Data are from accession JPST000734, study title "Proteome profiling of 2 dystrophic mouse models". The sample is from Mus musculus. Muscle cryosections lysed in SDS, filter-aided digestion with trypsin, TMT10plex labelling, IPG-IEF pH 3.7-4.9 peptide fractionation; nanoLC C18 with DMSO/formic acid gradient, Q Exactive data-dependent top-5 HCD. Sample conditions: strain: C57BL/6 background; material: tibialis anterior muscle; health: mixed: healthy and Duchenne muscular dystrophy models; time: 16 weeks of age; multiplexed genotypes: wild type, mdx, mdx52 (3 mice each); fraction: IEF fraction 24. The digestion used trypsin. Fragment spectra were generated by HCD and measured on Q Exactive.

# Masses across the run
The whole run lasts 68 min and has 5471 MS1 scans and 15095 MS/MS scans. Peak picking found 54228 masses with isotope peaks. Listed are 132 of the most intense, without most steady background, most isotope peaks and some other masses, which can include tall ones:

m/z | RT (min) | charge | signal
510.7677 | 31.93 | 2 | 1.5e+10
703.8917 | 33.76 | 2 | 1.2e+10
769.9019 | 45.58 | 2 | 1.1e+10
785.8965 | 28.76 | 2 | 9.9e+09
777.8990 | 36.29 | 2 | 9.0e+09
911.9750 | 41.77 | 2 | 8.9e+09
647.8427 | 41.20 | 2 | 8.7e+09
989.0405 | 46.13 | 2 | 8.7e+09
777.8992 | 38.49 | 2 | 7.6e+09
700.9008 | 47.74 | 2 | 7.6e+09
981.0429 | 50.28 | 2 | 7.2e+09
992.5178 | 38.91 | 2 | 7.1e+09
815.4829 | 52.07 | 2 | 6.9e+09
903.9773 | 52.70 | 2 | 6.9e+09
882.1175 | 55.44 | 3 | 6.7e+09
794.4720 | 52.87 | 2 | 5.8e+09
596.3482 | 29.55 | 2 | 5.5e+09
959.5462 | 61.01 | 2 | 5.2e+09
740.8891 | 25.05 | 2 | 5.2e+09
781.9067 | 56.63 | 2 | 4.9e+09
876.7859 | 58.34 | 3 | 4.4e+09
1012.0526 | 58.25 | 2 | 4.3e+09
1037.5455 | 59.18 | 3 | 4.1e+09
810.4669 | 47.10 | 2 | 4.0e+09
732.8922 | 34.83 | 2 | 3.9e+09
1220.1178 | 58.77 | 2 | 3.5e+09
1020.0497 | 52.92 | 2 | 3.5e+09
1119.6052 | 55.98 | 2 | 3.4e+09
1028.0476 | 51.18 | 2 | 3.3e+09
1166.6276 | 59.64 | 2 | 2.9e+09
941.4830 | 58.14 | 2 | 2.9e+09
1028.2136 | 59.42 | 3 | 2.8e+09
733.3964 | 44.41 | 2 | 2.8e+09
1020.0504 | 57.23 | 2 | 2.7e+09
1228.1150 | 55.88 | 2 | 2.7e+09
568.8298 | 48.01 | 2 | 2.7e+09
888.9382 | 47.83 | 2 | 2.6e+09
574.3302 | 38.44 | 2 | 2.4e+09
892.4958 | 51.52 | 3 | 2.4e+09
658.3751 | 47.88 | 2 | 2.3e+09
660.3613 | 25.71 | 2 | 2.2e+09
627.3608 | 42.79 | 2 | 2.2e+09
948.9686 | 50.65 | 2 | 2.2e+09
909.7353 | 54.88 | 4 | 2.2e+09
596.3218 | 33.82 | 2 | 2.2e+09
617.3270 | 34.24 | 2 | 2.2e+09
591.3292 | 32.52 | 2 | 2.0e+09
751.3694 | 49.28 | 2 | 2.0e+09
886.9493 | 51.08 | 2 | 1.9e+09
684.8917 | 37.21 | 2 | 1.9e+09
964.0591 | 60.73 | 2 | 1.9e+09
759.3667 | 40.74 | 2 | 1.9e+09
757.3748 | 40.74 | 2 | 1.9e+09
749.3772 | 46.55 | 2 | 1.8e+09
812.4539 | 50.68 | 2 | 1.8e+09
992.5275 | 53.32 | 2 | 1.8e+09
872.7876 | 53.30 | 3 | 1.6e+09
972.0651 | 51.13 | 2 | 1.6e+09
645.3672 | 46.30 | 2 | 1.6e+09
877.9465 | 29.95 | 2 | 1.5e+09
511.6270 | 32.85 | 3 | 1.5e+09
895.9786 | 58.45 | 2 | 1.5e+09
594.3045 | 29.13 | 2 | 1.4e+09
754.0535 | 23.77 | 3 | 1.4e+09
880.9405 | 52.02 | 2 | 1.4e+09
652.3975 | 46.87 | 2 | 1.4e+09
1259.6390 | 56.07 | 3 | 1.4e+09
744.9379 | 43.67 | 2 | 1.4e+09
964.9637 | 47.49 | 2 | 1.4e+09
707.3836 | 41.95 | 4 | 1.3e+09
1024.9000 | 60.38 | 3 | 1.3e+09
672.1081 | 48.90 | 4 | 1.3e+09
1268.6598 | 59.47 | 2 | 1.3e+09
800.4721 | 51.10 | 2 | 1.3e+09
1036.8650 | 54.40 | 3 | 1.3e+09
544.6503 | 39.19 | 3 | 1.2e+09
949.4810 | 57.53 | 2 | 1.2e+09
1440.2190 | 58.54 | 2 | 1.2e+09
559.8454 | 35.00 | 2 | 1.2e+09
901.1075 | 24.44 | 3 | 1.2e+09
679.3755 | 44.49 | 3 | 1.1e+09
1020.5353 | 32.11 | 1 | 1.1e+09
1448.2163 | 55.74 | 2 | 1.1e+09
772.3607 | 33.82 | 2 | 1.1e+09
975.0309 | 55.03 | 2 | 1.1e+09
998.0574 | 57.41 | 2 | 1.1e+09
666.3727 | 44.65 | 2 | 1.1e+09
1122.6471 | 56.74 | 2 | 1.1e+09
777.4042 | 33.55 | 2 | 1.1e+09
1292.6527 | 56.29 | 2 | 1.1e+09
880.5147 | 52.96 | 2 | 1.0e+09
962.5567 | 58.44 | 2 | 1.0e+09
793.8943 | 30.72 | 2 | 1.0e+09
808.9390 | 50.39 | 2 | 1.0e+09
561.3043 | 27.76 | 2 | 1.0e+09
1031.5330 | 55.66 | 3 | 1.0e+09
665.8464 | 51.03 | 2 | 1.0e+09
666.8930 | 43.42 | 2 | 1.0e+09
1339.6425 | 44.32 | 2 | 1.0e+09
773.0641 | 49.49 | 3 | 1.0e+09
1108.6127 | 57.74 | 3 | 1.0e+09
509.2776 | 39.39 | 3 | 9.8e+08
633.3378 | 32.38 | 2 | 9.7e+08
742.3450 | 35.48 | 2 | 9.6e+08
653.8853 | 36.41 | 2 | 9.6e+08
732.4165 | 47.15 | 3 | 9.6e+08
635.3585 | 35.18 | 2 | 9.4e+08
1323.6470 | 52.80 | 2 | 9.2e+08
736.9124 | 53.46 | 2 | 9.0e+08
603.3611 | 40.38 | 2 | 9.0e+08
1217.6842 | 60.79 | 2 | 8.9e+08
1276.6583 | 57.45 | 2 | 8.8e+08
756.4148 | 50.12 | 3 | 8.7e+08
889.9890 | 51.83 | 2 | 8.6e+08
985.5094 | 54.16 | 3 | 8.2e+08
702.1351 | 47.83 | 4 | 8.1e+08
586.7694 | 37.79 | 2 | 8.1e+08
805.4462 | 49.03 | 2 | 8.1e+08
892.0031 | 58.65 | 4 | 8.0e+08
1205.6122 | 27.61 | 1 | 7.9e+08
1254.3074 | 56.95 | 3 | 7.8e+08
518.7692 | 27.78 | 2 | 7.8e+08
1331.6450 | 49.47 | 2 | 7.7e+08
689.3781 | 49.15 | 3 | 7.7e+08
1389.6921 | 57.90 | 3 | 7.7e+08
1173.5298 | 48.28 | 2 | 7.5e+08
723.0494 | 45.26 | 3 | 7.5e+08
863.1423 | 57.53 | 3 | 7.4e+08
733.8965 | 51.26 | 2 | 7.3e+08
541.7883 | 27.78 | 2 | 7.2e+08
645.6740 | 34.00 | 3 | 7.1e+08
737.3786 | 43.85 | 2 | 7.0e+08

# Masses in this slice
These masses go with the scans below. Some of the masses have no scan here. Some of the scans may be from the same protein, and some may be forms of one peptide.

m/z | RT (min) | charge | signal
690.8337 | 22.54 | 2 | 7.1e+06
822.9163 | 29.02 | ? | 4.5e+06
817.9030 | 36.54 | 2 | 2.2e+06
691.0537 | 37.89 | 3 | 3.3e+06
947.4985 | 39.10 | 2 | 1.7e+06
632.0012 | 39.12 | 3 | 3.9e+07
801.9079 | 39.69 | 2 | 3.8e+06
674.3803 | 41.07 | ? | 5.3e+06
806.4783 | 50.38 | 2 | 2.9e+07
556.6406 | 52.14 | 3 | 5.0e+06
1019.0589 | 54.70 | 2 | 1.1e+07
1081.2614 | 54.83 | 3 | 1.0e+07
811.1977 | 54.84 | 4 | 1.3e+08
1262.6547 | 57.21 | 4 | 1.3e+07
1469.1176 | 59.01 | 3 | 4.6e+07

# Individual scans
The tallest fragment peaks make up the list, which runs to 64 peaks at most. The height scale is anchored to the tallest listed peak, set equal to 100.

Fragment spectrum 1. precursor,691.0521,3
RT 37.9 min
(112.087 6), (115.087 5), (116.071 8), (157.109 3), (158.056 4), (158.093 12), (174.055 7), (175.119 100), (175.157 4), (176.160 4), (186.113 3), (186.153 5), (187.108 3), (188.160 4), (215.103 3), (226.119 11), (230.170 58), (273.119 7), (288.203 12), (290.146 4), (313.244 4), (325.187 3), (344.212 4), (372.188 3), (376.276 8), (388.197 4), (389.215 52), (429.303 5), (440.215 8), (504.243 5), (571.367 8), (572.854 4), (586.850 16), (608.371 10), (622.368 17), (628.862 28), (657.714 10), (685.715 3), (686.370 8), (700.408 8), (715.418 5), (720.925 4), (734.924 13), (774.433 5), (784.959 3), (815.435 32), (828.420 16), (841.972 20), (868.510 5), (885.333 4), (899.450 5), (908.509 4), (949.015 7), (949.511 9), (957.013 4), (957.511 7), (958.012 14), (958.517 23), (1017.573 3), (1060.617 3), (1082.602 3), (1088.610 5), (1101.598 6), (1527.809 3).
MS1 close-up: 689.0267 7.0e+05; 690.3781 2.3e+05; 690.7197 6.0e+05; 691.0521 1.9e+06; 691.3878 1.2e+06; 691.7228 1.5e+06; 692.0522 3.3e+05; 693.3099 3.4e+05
Assignments: 175.119 y(1) +R, 290.146 y(2) +D, 389.215 y(3) +V, 504.243 y(4) +D, 828.420 y(7) +PQV, 899.450 y(8) +A, 628.862 y(9)^2+ +K[+229.1629], 686.370 y(10)^2+ +D, 571.367 b(2) +[+229.1629]-LK[+100.0160], 700.408 b(3) +E, 815.435 b(4) +D, 586.850 b(5)^2+ +K[+229.1629], 622.368 b(6)^2+ +A, 734.924 b(8)^2+ +PQ, 841.972 b(10)^2+ +VD, 949.015 b(12)^2+ +VD, 157.109 y(1)-H2O, 158.093 y(1)-NH3, 273.119 y(2)-NH3, 372.188 y(3)-NH3, 187.108 int(VD-CO), 215.103 int(VD), 226.119 int(PQ), 325.187 int(PQV), 429.303 int(K[+229.1629]A), 440.215 int(PQVD), 112.087 immonium R-NH3, 230.170 whole tag, 949.511 b(12)^2+ isotope
What it could be: {"[+229.1629]-LK[+100.0160]EDK[+229.1629]APQVDVDR": 0.85}
Protein: WHEP-TRS domain-containing protein (F13a1, Q9DBT1)

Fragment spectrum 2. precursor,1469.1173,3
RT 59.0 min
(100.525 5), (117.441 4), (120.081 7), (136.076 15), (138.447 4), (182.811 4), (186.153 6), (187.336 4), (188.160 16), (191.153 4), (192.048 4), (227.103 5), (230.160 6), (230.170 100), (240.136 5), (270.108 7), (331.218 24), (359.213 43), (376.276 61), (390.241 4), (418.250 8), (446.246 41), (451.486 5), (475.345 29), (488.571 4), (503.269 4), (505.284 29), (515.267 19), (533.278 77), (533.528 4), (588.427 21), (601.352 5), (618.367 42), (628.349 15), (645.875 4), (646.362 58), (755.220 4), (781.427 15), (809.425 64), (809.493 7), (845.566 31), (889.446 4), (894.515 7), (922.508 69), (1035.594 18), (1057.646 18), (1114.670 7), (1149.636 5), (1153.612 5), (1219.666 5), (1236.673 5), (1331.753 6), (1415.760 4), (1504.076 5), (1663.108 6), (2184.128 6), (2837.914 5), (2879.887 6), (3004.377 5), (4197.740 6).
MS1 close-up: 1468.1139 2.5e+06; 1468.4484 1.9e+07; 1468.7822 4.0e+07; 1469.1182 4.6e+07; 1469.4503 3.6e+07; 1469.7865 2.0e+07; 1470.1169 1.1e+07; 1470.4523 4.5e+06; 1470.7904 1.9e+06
Assignments: 376.276 y(1) +K[+229.1629], 475.345 y(2) +V, 588.427 y(3) +L, 845.566 y(6) +GSL, 1057.646 y(8) +PD, 1114.670 y(9) +G, 359.213 b(1) +[+229.1629]-E, 446.246 b(2) +S, 533.278 b(3) +S, 646.362 b(4) +I, 809.425 b(5) +Y, 922.508 b(6) +L, 1035.594 b(7) +I, 1149.636 b(9) +GG, 1236.673 b(10) +S, 515.267 b(3)-H2O, 628.349 b(4)-H2O, 1331.753 b(11)-H2O, 331.218 a(1), 418.250 a(2), 505.284 a(3), 618.367 a(4), 781.427 a(5), 894.515 a(6), 227.103 int(PE), 270.108 int(GPD), 390.241 int(IYL), 601.352 int(DAGK[+229.1629]), 120.081 immonium F, 136.076 immonium Y, 230.170 whole tag
What it could be: {"[+229.1629]-ESSIYLIGGSIPEEDAGK[+229.1629]LYNTC[+57.0215]SVFGPDGSLLVK[+229.1629] with an M+2 precursor": 0.85, "[+229.1629]-ESSIYLIGGSIPEEDAGK[+229.1629]LYN[+0.9840]TC[+57.0215]SVFGPDGSLLVK[+229.1629] with an M+1 precursor": 0.05}
A deamidated peptide is hard to tell from a heavier isotope of the unmodified one.
Protein: Omega-amidase NIT2 (Nit2, Q9JHW2)

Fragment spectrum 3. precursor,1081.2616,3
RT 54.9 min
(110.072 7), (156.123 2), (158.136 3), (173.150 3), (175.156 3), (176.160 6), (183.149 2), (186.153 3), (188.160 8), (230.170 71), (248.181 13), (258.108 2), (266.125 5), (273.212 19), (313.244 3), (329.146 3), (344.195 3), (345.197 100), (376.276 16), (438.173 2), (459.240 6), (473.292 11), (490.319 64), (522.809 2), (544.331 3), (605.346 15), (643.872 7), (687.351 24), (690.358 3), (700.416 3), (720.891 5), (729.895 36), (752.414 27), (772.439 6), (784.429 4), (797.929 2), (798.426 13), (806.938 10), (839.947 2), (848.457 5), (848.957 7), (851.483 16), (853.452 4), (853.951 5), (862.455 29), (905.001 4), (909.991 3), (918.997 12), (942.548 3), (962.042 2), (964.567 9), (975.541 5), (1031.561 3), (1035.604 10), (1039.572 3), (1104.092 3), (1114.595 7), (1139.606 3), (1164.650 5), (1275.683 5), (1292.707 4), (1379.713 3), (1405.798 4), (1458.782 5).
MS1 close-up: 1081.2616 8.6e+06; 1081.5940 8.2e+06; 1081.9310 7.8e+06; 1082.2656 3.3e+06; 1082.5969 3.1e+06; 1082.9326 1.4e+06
Assignments: 376.276 y(1) +K[+229.1629], 490.319 y(2) +N, 605.346 y(3) +D, 752.414 y(4) +F, 851.483 y(5) +V, 964.567 y(6) +L, 1035.604 y(7) +A, 1164.650 y(8) +E, 1292.707 y(9) +Q, 1405.798 y(10) +I, 345.197 b(1) +[+229.1629]-N[+0.9840], 459.240 b(2) +N, 687.351 b(4) +ID, 522.809 b(5)^2+ +K[+229.1629], 643.872 b(7)^2+ +LE, 1458.782 b(9) +GD, 729.895 b(9)^2+, 798.426 b(10)^2+ +H, 862.455 b(11)^2+ +Q, 918.997 b(12)^2+ +L, 975.541 b(13)^2+ +I, 1039.572 b(14)^2+ +Q, 1104.092 b(15)^2+ +E, 1139.606 b(16)^2+ +A, 473.292 y(2)-NH3, 1275.683 y(9)-NH3, 720.891 b(9)-H2O^2+, 853.452 b(11)-H2O^2+, 909.991 b(12)-H2O^2+, 544.331 a(3), 258.108 int(QE), 266.125 int(HQ), 329.146 int(QEA), 438.173 int(GDHQ), 700.416 int(NIDK[+229.1629]), 110.072 immonium H, 230.170 whole tag, 853.951 b(11)-H2O^2+ isotope
What it could be: {"[+229.1629]-N[+0.9840]NIDK[+229.1629]LEGDHQLIQEALVFDNK[+229.1629]": 0.95}
Protein: Alpha-actinin-2 (Actn2, Q9JI91)

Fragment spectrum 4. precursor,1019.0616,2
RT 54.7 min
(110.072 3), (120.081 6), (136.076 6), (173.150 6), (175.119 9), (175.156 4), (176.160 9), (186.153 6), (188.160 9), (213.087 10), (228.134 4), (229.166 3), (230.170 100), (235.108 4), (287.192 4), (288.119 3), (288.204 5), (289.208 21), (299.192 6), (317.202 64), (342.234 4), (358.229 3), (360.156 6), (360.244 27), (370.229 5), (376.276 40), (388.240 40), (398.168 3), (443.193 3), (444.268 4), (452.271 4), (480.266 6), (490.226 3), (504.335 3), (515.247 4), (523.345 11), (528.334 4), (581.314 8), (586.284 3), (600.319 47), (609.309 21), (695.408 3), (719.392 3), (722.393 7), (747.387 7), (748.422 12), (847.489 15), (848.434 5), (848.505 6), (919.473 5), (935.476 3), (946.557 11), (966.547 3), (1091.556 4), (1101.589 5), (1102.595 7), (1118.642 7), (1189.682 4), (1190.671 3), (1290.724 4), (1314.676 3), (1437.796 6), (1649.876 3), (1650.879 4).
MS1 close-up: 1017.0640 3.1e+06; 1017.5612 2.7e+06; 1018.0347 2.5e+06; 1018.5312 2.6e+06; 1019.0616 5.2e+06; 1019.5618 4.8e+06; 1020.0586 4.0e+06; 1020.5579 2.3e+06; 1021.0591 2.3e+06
Assignments: 376.276 y(1) +K[+229.1629], 523.345 y(2) +F, 748.422 y(5) +D[-18.0106]GA, 847.489 y(6) +V, 946.557 y(7) +V, 1118.642 y(9) +TA, 1189.682 y(10) +A, 1290.724 y(11) +T, 1437.796 y(12) +F, 1649.876 y(14) +PD, 317.202 b(1) +[+229.1629]-S, 388.240 b(2) +A, 600.319 b(4) +PD, 747.387 b(5) +F, 848.434 b(6) +T, 919.473 b(7) +A, 1091.556 b(9) +TA, 370.229 b(2)-H2O, 289.208 a(1), 360.244 a(2), 719.392 a(5), 213.087 int(PD), 360.156 int(PDF), 120.081 immonium F, 230.170 whole tag, 1650.879 y(14) isotope
What it could be: {"[+229.1629]-SAPDFTATAVVD[-18.0106]GAFK[+229.1629]": 0.85}
Protein: Peroxiredoxin-2 (Prdx2, Q61171)

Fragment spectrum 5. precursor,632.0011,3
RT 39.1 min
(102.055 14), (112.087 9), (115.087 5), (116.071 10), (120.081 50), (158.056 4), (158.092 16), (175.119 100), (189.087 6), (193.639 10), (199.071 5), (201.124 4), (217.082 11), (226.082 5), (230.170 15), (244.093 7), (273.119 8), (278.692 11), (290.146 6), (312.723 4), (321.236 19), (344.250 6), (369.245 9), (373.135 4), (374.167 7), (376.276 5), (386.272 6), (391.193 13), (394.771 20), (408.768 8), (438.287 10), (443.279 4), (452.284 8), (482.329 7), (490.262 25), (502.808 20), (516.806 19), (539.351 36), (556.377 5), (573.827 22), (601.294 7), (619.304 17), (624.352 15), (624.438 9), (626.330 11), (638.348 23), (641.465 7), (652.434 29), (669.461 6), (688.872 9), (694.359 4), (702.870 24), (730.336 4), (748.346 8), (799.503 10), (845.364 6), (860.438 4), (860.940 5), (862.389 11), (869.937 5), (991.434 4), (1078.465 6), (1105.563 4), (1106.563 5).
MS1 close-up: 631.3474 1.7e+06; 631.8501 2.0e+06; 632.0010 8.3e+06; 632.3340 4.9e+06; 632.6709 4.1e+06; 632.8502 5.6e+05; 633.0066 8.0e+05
Assignments: 175.119 y(1) +R, 290.146 y(2) +D, 391.193 y(3) +T, 490.262 y(4) +V, 619.304 y(5) +E, 748.346 y(6) +E, 862.389 y(7) +N, 991.434 y(8) +E, 1078.465 y(9) +S, 386.272 b(1) +[+229.1629]-R, 193.639 b(1)^2+, 556.377 b(3) +IG, 278.692 b(3)^2+, 669.461 b(4) +I, 408.768 b(5)^2+ +F, 452.284 b(6)^2+ +S, 516.806 b(7)^2+ +E, 573.827 b(8)^2+ +N, 638.348 b(9)^2+ +E, 702.870 b(10)^2+ +E, 860.438 b(13)^2+ +VTD, 158.092 y(1)-NH3, 273.119 y(2)-NH3, 374.167 y(3)-NH3, 601.294 y(5)-H2O, 730.336 y(6)-H2O, 845.364 y(7)-NH3, 482.329 b(2)-NH3, 539.351 b(3)-NH3, 652.434 b(4)-NH3, 799.503 b(5)-NH3, 443.279 b(6)-H2O^2+, 694.359 b(10)-NH3^2+, 641.465 a(4), 626.330 parent-NH3^3+, 189.087 int(SE-CO), 199.071 int(SE-H2O), 201.124 int(VT), 217.082 int(SE), 226.082 int(EN-H2O), 244.093 int(EN), 373.135 int(ENE), 102.055 immonium E, 112.087 immonium R-NH3, 120.081 immonium F, 230.170 whole tag, 860.940 b(13)^2+ isotope
What it could be: {"[+229.1629]-RIGIFSENEEVTDR": 0.99}
Protein: Sarcoplasmic/endoplasmic reticulum calcium ATPase 1 (Atp2a1, Q8R429)

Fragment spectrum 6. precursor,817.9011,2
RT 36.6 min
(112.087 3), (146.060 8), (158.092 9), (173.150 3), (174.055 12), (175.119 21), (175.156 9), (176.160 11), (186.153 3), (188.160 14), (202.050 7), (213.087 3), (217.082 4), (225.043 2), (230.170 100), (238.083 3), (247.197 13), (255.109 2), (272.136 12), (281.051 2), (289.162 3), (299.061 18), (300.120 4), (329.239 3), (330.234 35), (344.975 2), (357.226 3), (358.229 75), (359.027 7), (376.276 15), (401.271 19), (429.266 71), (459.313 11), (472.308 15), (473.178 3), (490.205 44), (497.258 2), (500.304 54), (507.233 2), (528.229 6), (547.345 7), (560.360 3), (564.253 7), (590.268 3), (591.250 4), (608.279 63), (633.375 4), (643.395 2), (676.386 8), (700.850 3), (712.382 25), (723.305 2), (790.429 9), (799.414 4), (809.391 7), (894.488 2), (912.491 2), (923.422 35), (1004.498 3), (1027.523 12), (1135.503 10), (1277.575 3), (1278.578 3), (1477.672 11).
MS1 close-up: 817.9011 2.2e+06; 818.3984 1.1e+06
Assignments: 175.119 y(1) +R, 289.162 y(2) +N, 507.233 y(3) +W[+31.9898], 608.279 y(4) +T, 723.305 y(5) +D, 923.422 y(7) +SL, 1135.503 y(9) +PD, 1277.575 y(11) +AA, 358.229 b(1) +[+229.1629]-Q, 429.266 b(2) +A, 500.304 b(3) +A, 712.382 b(5) +PD, 799.414 b(6) +S, 912.491 b(7) +L, 1027.523 b(8) +D, 158.092 y(1)-NH3, 272.136 y(2)-NH3, 490.205 y(3)-NH3, 590.268 y(4)-H2O, 591.250 y(4)-NH3, 894.488 b(7)-H2O, 330.234 a(1), 401.271 a(2), 472.308 a(3), 809.391 parent-NH3^2+, 213.087 int(PD), 217.082 int(DT), 300.120 int(PDS), 528.229 int(PDSLD), 112.087 immonium R-NH3, 230.170 whole tag, 1278.578 y(11) isotope
What it could be: {"[+229.1629]-QAAPDSLDTW[+31.9898]NR": 0.90}
Protein: Protein prune homolog 2 (Prune2, Q52KR3)

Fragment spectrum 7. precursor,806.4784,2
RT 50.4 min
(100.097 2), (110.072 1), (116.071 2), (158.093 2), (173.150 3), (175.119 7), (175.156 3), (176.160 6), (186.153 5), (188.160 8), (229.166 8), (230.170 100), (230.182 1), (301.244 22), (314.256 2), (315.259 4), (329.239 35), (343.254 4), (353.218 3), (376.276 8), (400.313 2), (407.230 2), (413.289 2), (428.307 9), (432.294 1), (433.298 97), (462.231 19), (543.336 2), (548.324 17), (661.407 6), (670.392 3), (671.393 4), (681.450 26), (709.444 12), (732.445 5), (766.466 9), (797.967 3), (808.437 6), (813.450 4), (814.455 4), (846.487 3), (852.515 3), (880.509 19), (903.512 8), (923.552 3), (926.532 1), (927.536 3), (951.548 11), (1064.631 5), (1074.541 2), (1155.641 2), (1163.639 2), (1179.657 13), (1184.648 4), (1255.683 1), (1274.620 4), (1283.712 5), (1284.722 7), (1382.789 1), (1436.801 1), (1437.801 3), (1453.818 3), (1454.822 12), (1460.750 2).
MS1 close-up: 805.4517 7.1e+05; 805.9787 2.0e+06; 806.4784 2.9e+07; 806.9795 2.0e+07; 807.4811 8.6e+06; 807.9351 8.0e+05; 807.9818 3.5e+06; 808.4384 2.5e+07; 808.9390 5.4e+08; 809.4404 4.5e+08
Assignments: 376.276 y(1) +K[+229.1629], 433.298 y(2) +G, 548.324 y(3) +D, 661.407 y(4) +I, 732.445 y(5) +A, 846.487 y(6) +N, 903.512 y(7) +G, 1184.648 y(10) +D[-18.0106]AL, 1283.712 y(11) +V, 329.239 b(1) +[+229.1629]-V, 428.307 b(2) +V, 709.444 b(5) +D[-18.0106]AL, 766.466 b(6) +G, 880.509 b(7) +N, 951.548 b(8) +A, 1064.631 b(9) +I, 1179.657 b(10) +D, 301.244 a(1), 400.313 a(2), 681.450 a(5), 852.515 a(7), 923.552 a(8), 797.967 parent-NH3^2+, 230.170 whole tag, 1284.722 y(11) isotope
What it could be: {"[+229.1629]-VVD[-18.0106]ALGNAIDGK[+229.1629]": 0.55}
Protein: ATP synthase F(1) complex subunit alpha, mitochondrial (Atp5f1a, Q03265), if the peptide is right

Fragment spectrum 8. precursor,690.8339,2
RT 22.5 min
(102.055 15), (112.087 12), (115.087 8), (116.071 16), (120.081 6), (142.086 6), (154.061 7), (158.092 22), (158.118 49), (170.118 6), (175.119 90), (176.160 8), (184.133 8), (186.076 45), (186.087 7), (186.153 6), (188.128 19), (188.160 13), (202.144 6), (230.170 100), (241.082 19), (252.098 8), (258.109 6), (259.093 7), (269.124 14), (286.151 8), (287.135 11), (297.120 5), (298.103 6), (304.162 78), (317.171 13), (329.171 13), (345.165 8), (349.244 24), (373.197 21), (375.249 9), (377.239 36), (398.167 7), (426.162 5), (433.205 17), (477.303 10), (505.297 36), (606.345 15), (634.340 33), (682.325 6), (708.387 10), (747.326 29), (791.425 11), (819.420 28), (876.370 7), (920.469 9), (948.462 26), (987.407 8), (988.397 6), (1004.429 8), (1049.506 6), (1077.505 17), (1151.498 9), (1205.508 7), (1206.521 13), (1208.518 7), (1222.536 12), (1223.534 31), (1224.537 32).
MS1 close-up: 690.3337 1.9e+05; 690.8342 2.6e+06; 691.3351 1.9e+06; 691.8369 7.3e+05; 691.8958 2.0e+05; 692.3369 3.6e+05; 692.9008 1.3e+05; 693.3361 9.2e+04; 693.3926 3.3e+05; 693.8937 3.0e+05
Assignments: 175.119 y(1) +R, 304.162 y(2) +E, 433.205 y(3) +E, 747.326 y(6) +GQE, 876.370 y(7) +E, 1004.429 y(8) +Q, 377.239 b(1) +[+229.1629]-F, 505.297 b(2) +Q, 634.340 b(3) +E, 819.420 b(5) +GQ, 948.462 b(6) +E, 1077.505 b(7) +E, 158.092 y(1)-NH3, 286.151 y(2)-H2O, 287.135 y(2)-NH3, 987.407 y(8)-NH3, 349.244 a(1), 477.303 a(2), 606.345 a(3), 791.425 a(5), 920.469 a(6), 1049.506 a(7), 682.325 parent-NH3^2+, 186.087 int(GQ), 241.082 int(EE-H2O), 258.109 int(QE), 259.093 int(EE), 102.055 immonium E, 112.087 immonium R-NH3, 120.081 immonium F, 230.170 whole tag
What it could be: {"[+229.1629]-FQEGQEEER": 0.99}
Protein: WHEP-TRS domain-containing protein (F13a1, Q9DBT1)

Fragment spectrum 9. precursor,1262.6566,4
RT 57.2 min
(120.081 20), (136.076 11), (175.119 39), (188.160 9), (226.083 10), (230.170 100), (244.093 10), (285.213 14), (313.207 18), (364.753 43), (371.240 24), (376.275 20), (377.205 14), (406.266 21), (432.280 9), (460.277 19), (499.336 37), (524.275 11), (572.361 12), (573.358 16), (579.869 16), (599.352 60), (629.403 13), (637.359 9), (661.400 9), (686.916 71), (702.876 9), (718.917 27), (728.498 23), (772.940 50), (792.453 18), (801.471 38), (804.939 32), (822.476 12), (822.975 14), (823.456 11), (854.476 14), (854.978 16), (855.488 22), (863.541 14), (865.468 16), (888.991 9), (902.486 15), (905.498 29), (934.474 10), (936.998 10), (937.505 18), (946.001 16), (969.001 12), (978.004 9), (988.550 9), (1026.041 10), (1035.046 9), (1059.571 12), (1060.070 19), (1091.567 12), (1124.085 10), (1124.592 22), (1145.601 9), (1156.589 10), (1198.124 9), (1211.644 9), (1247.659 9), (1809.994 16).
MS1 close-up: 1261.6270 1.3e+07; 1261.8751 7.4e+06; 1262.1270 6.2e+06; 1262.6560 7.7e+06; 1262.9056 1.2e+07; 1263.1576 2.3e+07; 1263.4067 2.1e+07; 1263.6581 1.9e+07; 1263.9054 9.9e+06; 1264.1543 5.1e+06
Assignments: 175.119 y(1) +R, 371.240 y(3) +PV, 599.352 y(4) +K[+100.0160], 792.453 y(11)^2+, 1809.994 y(13) +PE, 905.498 y(13)^2+, 377.205 b(1) +[+229.1629]-M[+15.9949], 524.275 b(2) +F, 637.359 b(3) +I, 865.468 b(5) +ID, 661.400 b(7)^2+ +K[+229.1629]V, 718.917 b(8)^2+ +D, 804.939 b(10)^2+ +GD, 854.476 b(11)^2+ +V, 978.004 b(13)^2+ +C[+57.0215]S, 1091.567 b(15)^2+ +LN, 460.277 b(2)-CH4SO, 573.358 b(3)-CH4SO, 801.471 b(5)-CH4SO, 969.001 b(13)-H2O^2+, 1026.041 b(14)-NH3^2+, 572.361 int(DK[+229.1629]V), 120.081 immonium F, 136.076 immonium Y, 230.170 whole tag, 854.978 b(11)^2+ isotope
What it could be: {"[+229.1629]-M[+15.9949]FIIDK[+229.1629]VDGDVC[+57.0215]SLNEFSITGSTYAPEGEVLK[+229.1629]NDK[+100.0160]PVR": 0.35}
Protein: Sarcoplasmic/endoplasmic reticulum calcium ATPase 1 (Atp2a1, Q8R429), if the peptide is right

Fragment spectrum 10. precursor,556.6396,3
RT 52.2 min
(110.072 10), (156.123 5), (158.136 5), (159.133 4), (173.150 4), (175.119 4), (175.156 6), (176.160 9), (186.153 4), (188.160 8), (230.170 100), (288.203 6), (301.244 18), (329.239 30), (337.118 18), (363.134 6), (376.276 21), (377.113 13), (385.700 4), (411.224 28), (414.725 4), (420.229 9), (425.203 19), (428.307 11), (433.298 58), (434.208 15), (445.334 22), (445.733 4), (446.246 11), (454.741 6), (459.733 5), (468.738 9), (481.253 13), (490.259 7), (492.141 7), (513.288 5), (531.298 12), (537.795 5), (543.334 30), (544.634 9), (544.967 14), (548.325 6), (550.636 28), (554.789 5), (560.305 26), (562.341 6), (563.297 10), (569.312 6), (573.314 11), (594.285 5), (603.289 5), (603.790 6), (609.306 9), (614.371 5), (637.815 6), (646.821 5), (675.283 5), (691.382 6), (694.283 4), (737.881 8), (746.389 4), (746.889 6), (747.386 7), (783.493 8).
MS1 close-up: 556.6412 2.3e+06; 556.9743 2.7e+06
Assignments: 376.276 y(1) +K[+229.1629], 433.298 y(2) +G, 385.700 y(5)^2+ +AID[+37.9469], 563.297 y(9)^2+, 329.239 b(1) +[+229.1629]-V, 428.307 b(2) +V, 543.334 b(3) +D, 614.371 b(4) +A, 434.208 y(6)-NH3^2+, 301.244 a(1), 550.636 parent-H2O^3+, 230.170 whole tag
What it could be: {"[+229.1629]-VVDALGNAIDGK[+229.1629] with a calcium ion in place of two protons (+37.947 Da) (unlocalised)": 0.90}
Protein: ATP synthase F(1) complex subunit alpha, mitochondrial (Atp5f1a, Q03265)

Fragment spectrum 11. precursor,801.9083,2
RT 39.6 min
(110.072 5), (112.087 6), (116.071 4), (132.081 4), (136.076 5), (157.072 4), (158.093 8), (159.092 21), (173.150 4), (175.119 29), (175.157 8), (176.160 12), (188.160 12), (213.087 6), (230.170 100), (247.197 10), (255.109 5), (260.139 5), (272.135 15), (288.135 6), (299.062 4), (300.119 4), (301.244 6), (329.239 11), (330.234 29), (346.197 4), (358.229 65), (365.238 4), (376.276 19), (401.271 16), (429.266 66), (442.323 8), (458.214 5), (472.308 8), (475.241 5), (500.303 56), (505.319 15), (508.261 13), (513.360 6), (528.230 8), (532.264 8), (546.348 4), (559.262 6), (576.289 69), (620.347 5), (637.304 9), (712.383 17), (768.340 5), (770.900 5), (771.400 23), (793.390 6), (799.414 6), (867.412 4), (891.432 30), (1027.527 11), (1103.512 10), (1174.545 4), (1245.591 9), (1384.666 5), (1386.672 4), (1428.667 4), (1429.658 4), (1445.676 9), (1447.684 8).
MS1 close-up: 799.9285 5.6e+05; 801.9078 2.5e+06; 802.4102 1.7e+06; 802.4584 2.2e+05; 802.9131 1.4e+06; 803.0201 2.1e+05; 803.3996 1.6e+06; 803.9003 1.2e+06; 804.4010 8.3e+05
Relative to scan 6, this peptide measures about 31.99 Da lighter. The peaks in common include that scan's b(1), b(2), b(3), b(5), b(6), b(8) and y(1). Shifted by that mass: scan 6's y(3) to 475.241, y(4) to 576.289, y(7) to 891.432, y(9) to 1103.512, y(11) to 1245.591.
Assignments: 175.119 y(1) +R, 475.241 y(3) +WN, 576.289 y(4) +T, 891.432 y(7) +SLD, 1103.512 y(9) +PD, 1174.545 y(10) +A, 1245.591 y(11) +A, 358.229 b(1) +[+229.1629]-Q, 429.266 b(2) +A, 500.303 b(3) +A, 712.383 b(5) +PD, 799.414 b(6) +S, 1027.527 b(8) +LD, 158.093 y(1)-NH3, 272.135 y(2)-NH3, 458.214 y(3)-NH3, 559.262 y(4)-NH3, 330.234 a(1), 401.271 a(2), 472.308 a(3), 793.390 parent-NH3^2+, 213.087 int(PD), 260.139 int(TW-CO), 288.135 int(TW), 300.119 int(PDS), 528.230 int(PDSLD), 112.087 immonium R-NH3, 159.092 immonium W, 230.170 whole tag
What it could be: {"[+229.1629]-QAAPDSLDTWNR": 0.99}
Protein: Protein prune homolog 2 (Prune2, Q52KR3)

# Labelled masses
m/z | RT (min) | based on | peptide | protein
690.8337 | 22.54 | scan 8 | [+229.1629]-FQEGQEEER | F13a1
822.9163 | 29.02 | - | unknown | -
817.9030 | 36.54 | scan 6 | [+229.1629]-QAAPDSLDTW[+31.9898]NR | Prune2
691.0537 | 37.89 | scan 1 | [+229.1629]-LK[+100.0160]EDK[+229.1629]APQVDVDR | F13a1
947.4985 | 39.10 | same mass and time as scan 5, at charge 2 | [+229.1629]-RIGIFSENEEVTDR | Atp2a1
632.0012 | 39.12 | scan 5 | [+229.1629]-RIGIFSENEEVTDR | Atp2a1
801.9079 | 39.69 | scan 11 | [+229.1629]-QAAPDSLDTWNR | Prune2
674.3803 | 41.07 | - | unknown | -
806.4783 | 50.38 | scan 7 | [+229.1629]-VVD[-18.0106]ALGNAIDGK[+229.1629] (uncertain) | Atp5f1a, if the peptide is right
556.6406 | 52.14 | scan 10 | [+229.1629]-VVDALGNAIDGK[+229.1629], carrying a calcium ion in place of two protons (+37.947 Da) at an undetermined site | Atp5f1a
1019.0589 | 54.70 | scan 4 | [+229.1629]-SAPDFTATAVVD[-18.0106]GAFK[+229.1629] | Prdx2
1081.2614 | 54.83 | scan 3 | [+229.1629]-N[+0.9840]NIDK[+229.1629]LEGDHQLIQEALVFDNK[+229.1629] | Actn2
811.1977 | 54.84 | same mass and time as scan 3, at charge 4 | [+229.1629]-N[+0.9840]NIDK[+229.1629]LEGDHQLIQEALVFDNK[+229.1629] | Actn2
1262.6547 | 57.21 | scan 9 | [+229.1629]-M[+15.9949]FIIDK[+229.1629]VDGDVC[+57.0215]SLNEFSITGSTYAPEGEVLK[+229.1629]NDK[+100.0160]PVR (only a guess) | Atp2a1, if the peptide is right
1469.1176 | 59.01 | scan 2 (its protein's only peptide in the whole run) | [+229.1629]-ESSIYLIGGSIPEEDAGK[+229.1629]LYNTC[+57.0215]SVFGPDGSLLVK[+229.1629] with an M+2 precursor | Nit2 (rests on one peptide)

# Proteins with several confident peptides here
- Scans 1 and 8: 2 peptides of WHEP-TRS domain-containing protein (F13a1, Q9DBT1). These scans cover residues 71-83 and 147-155 of its 395 residues.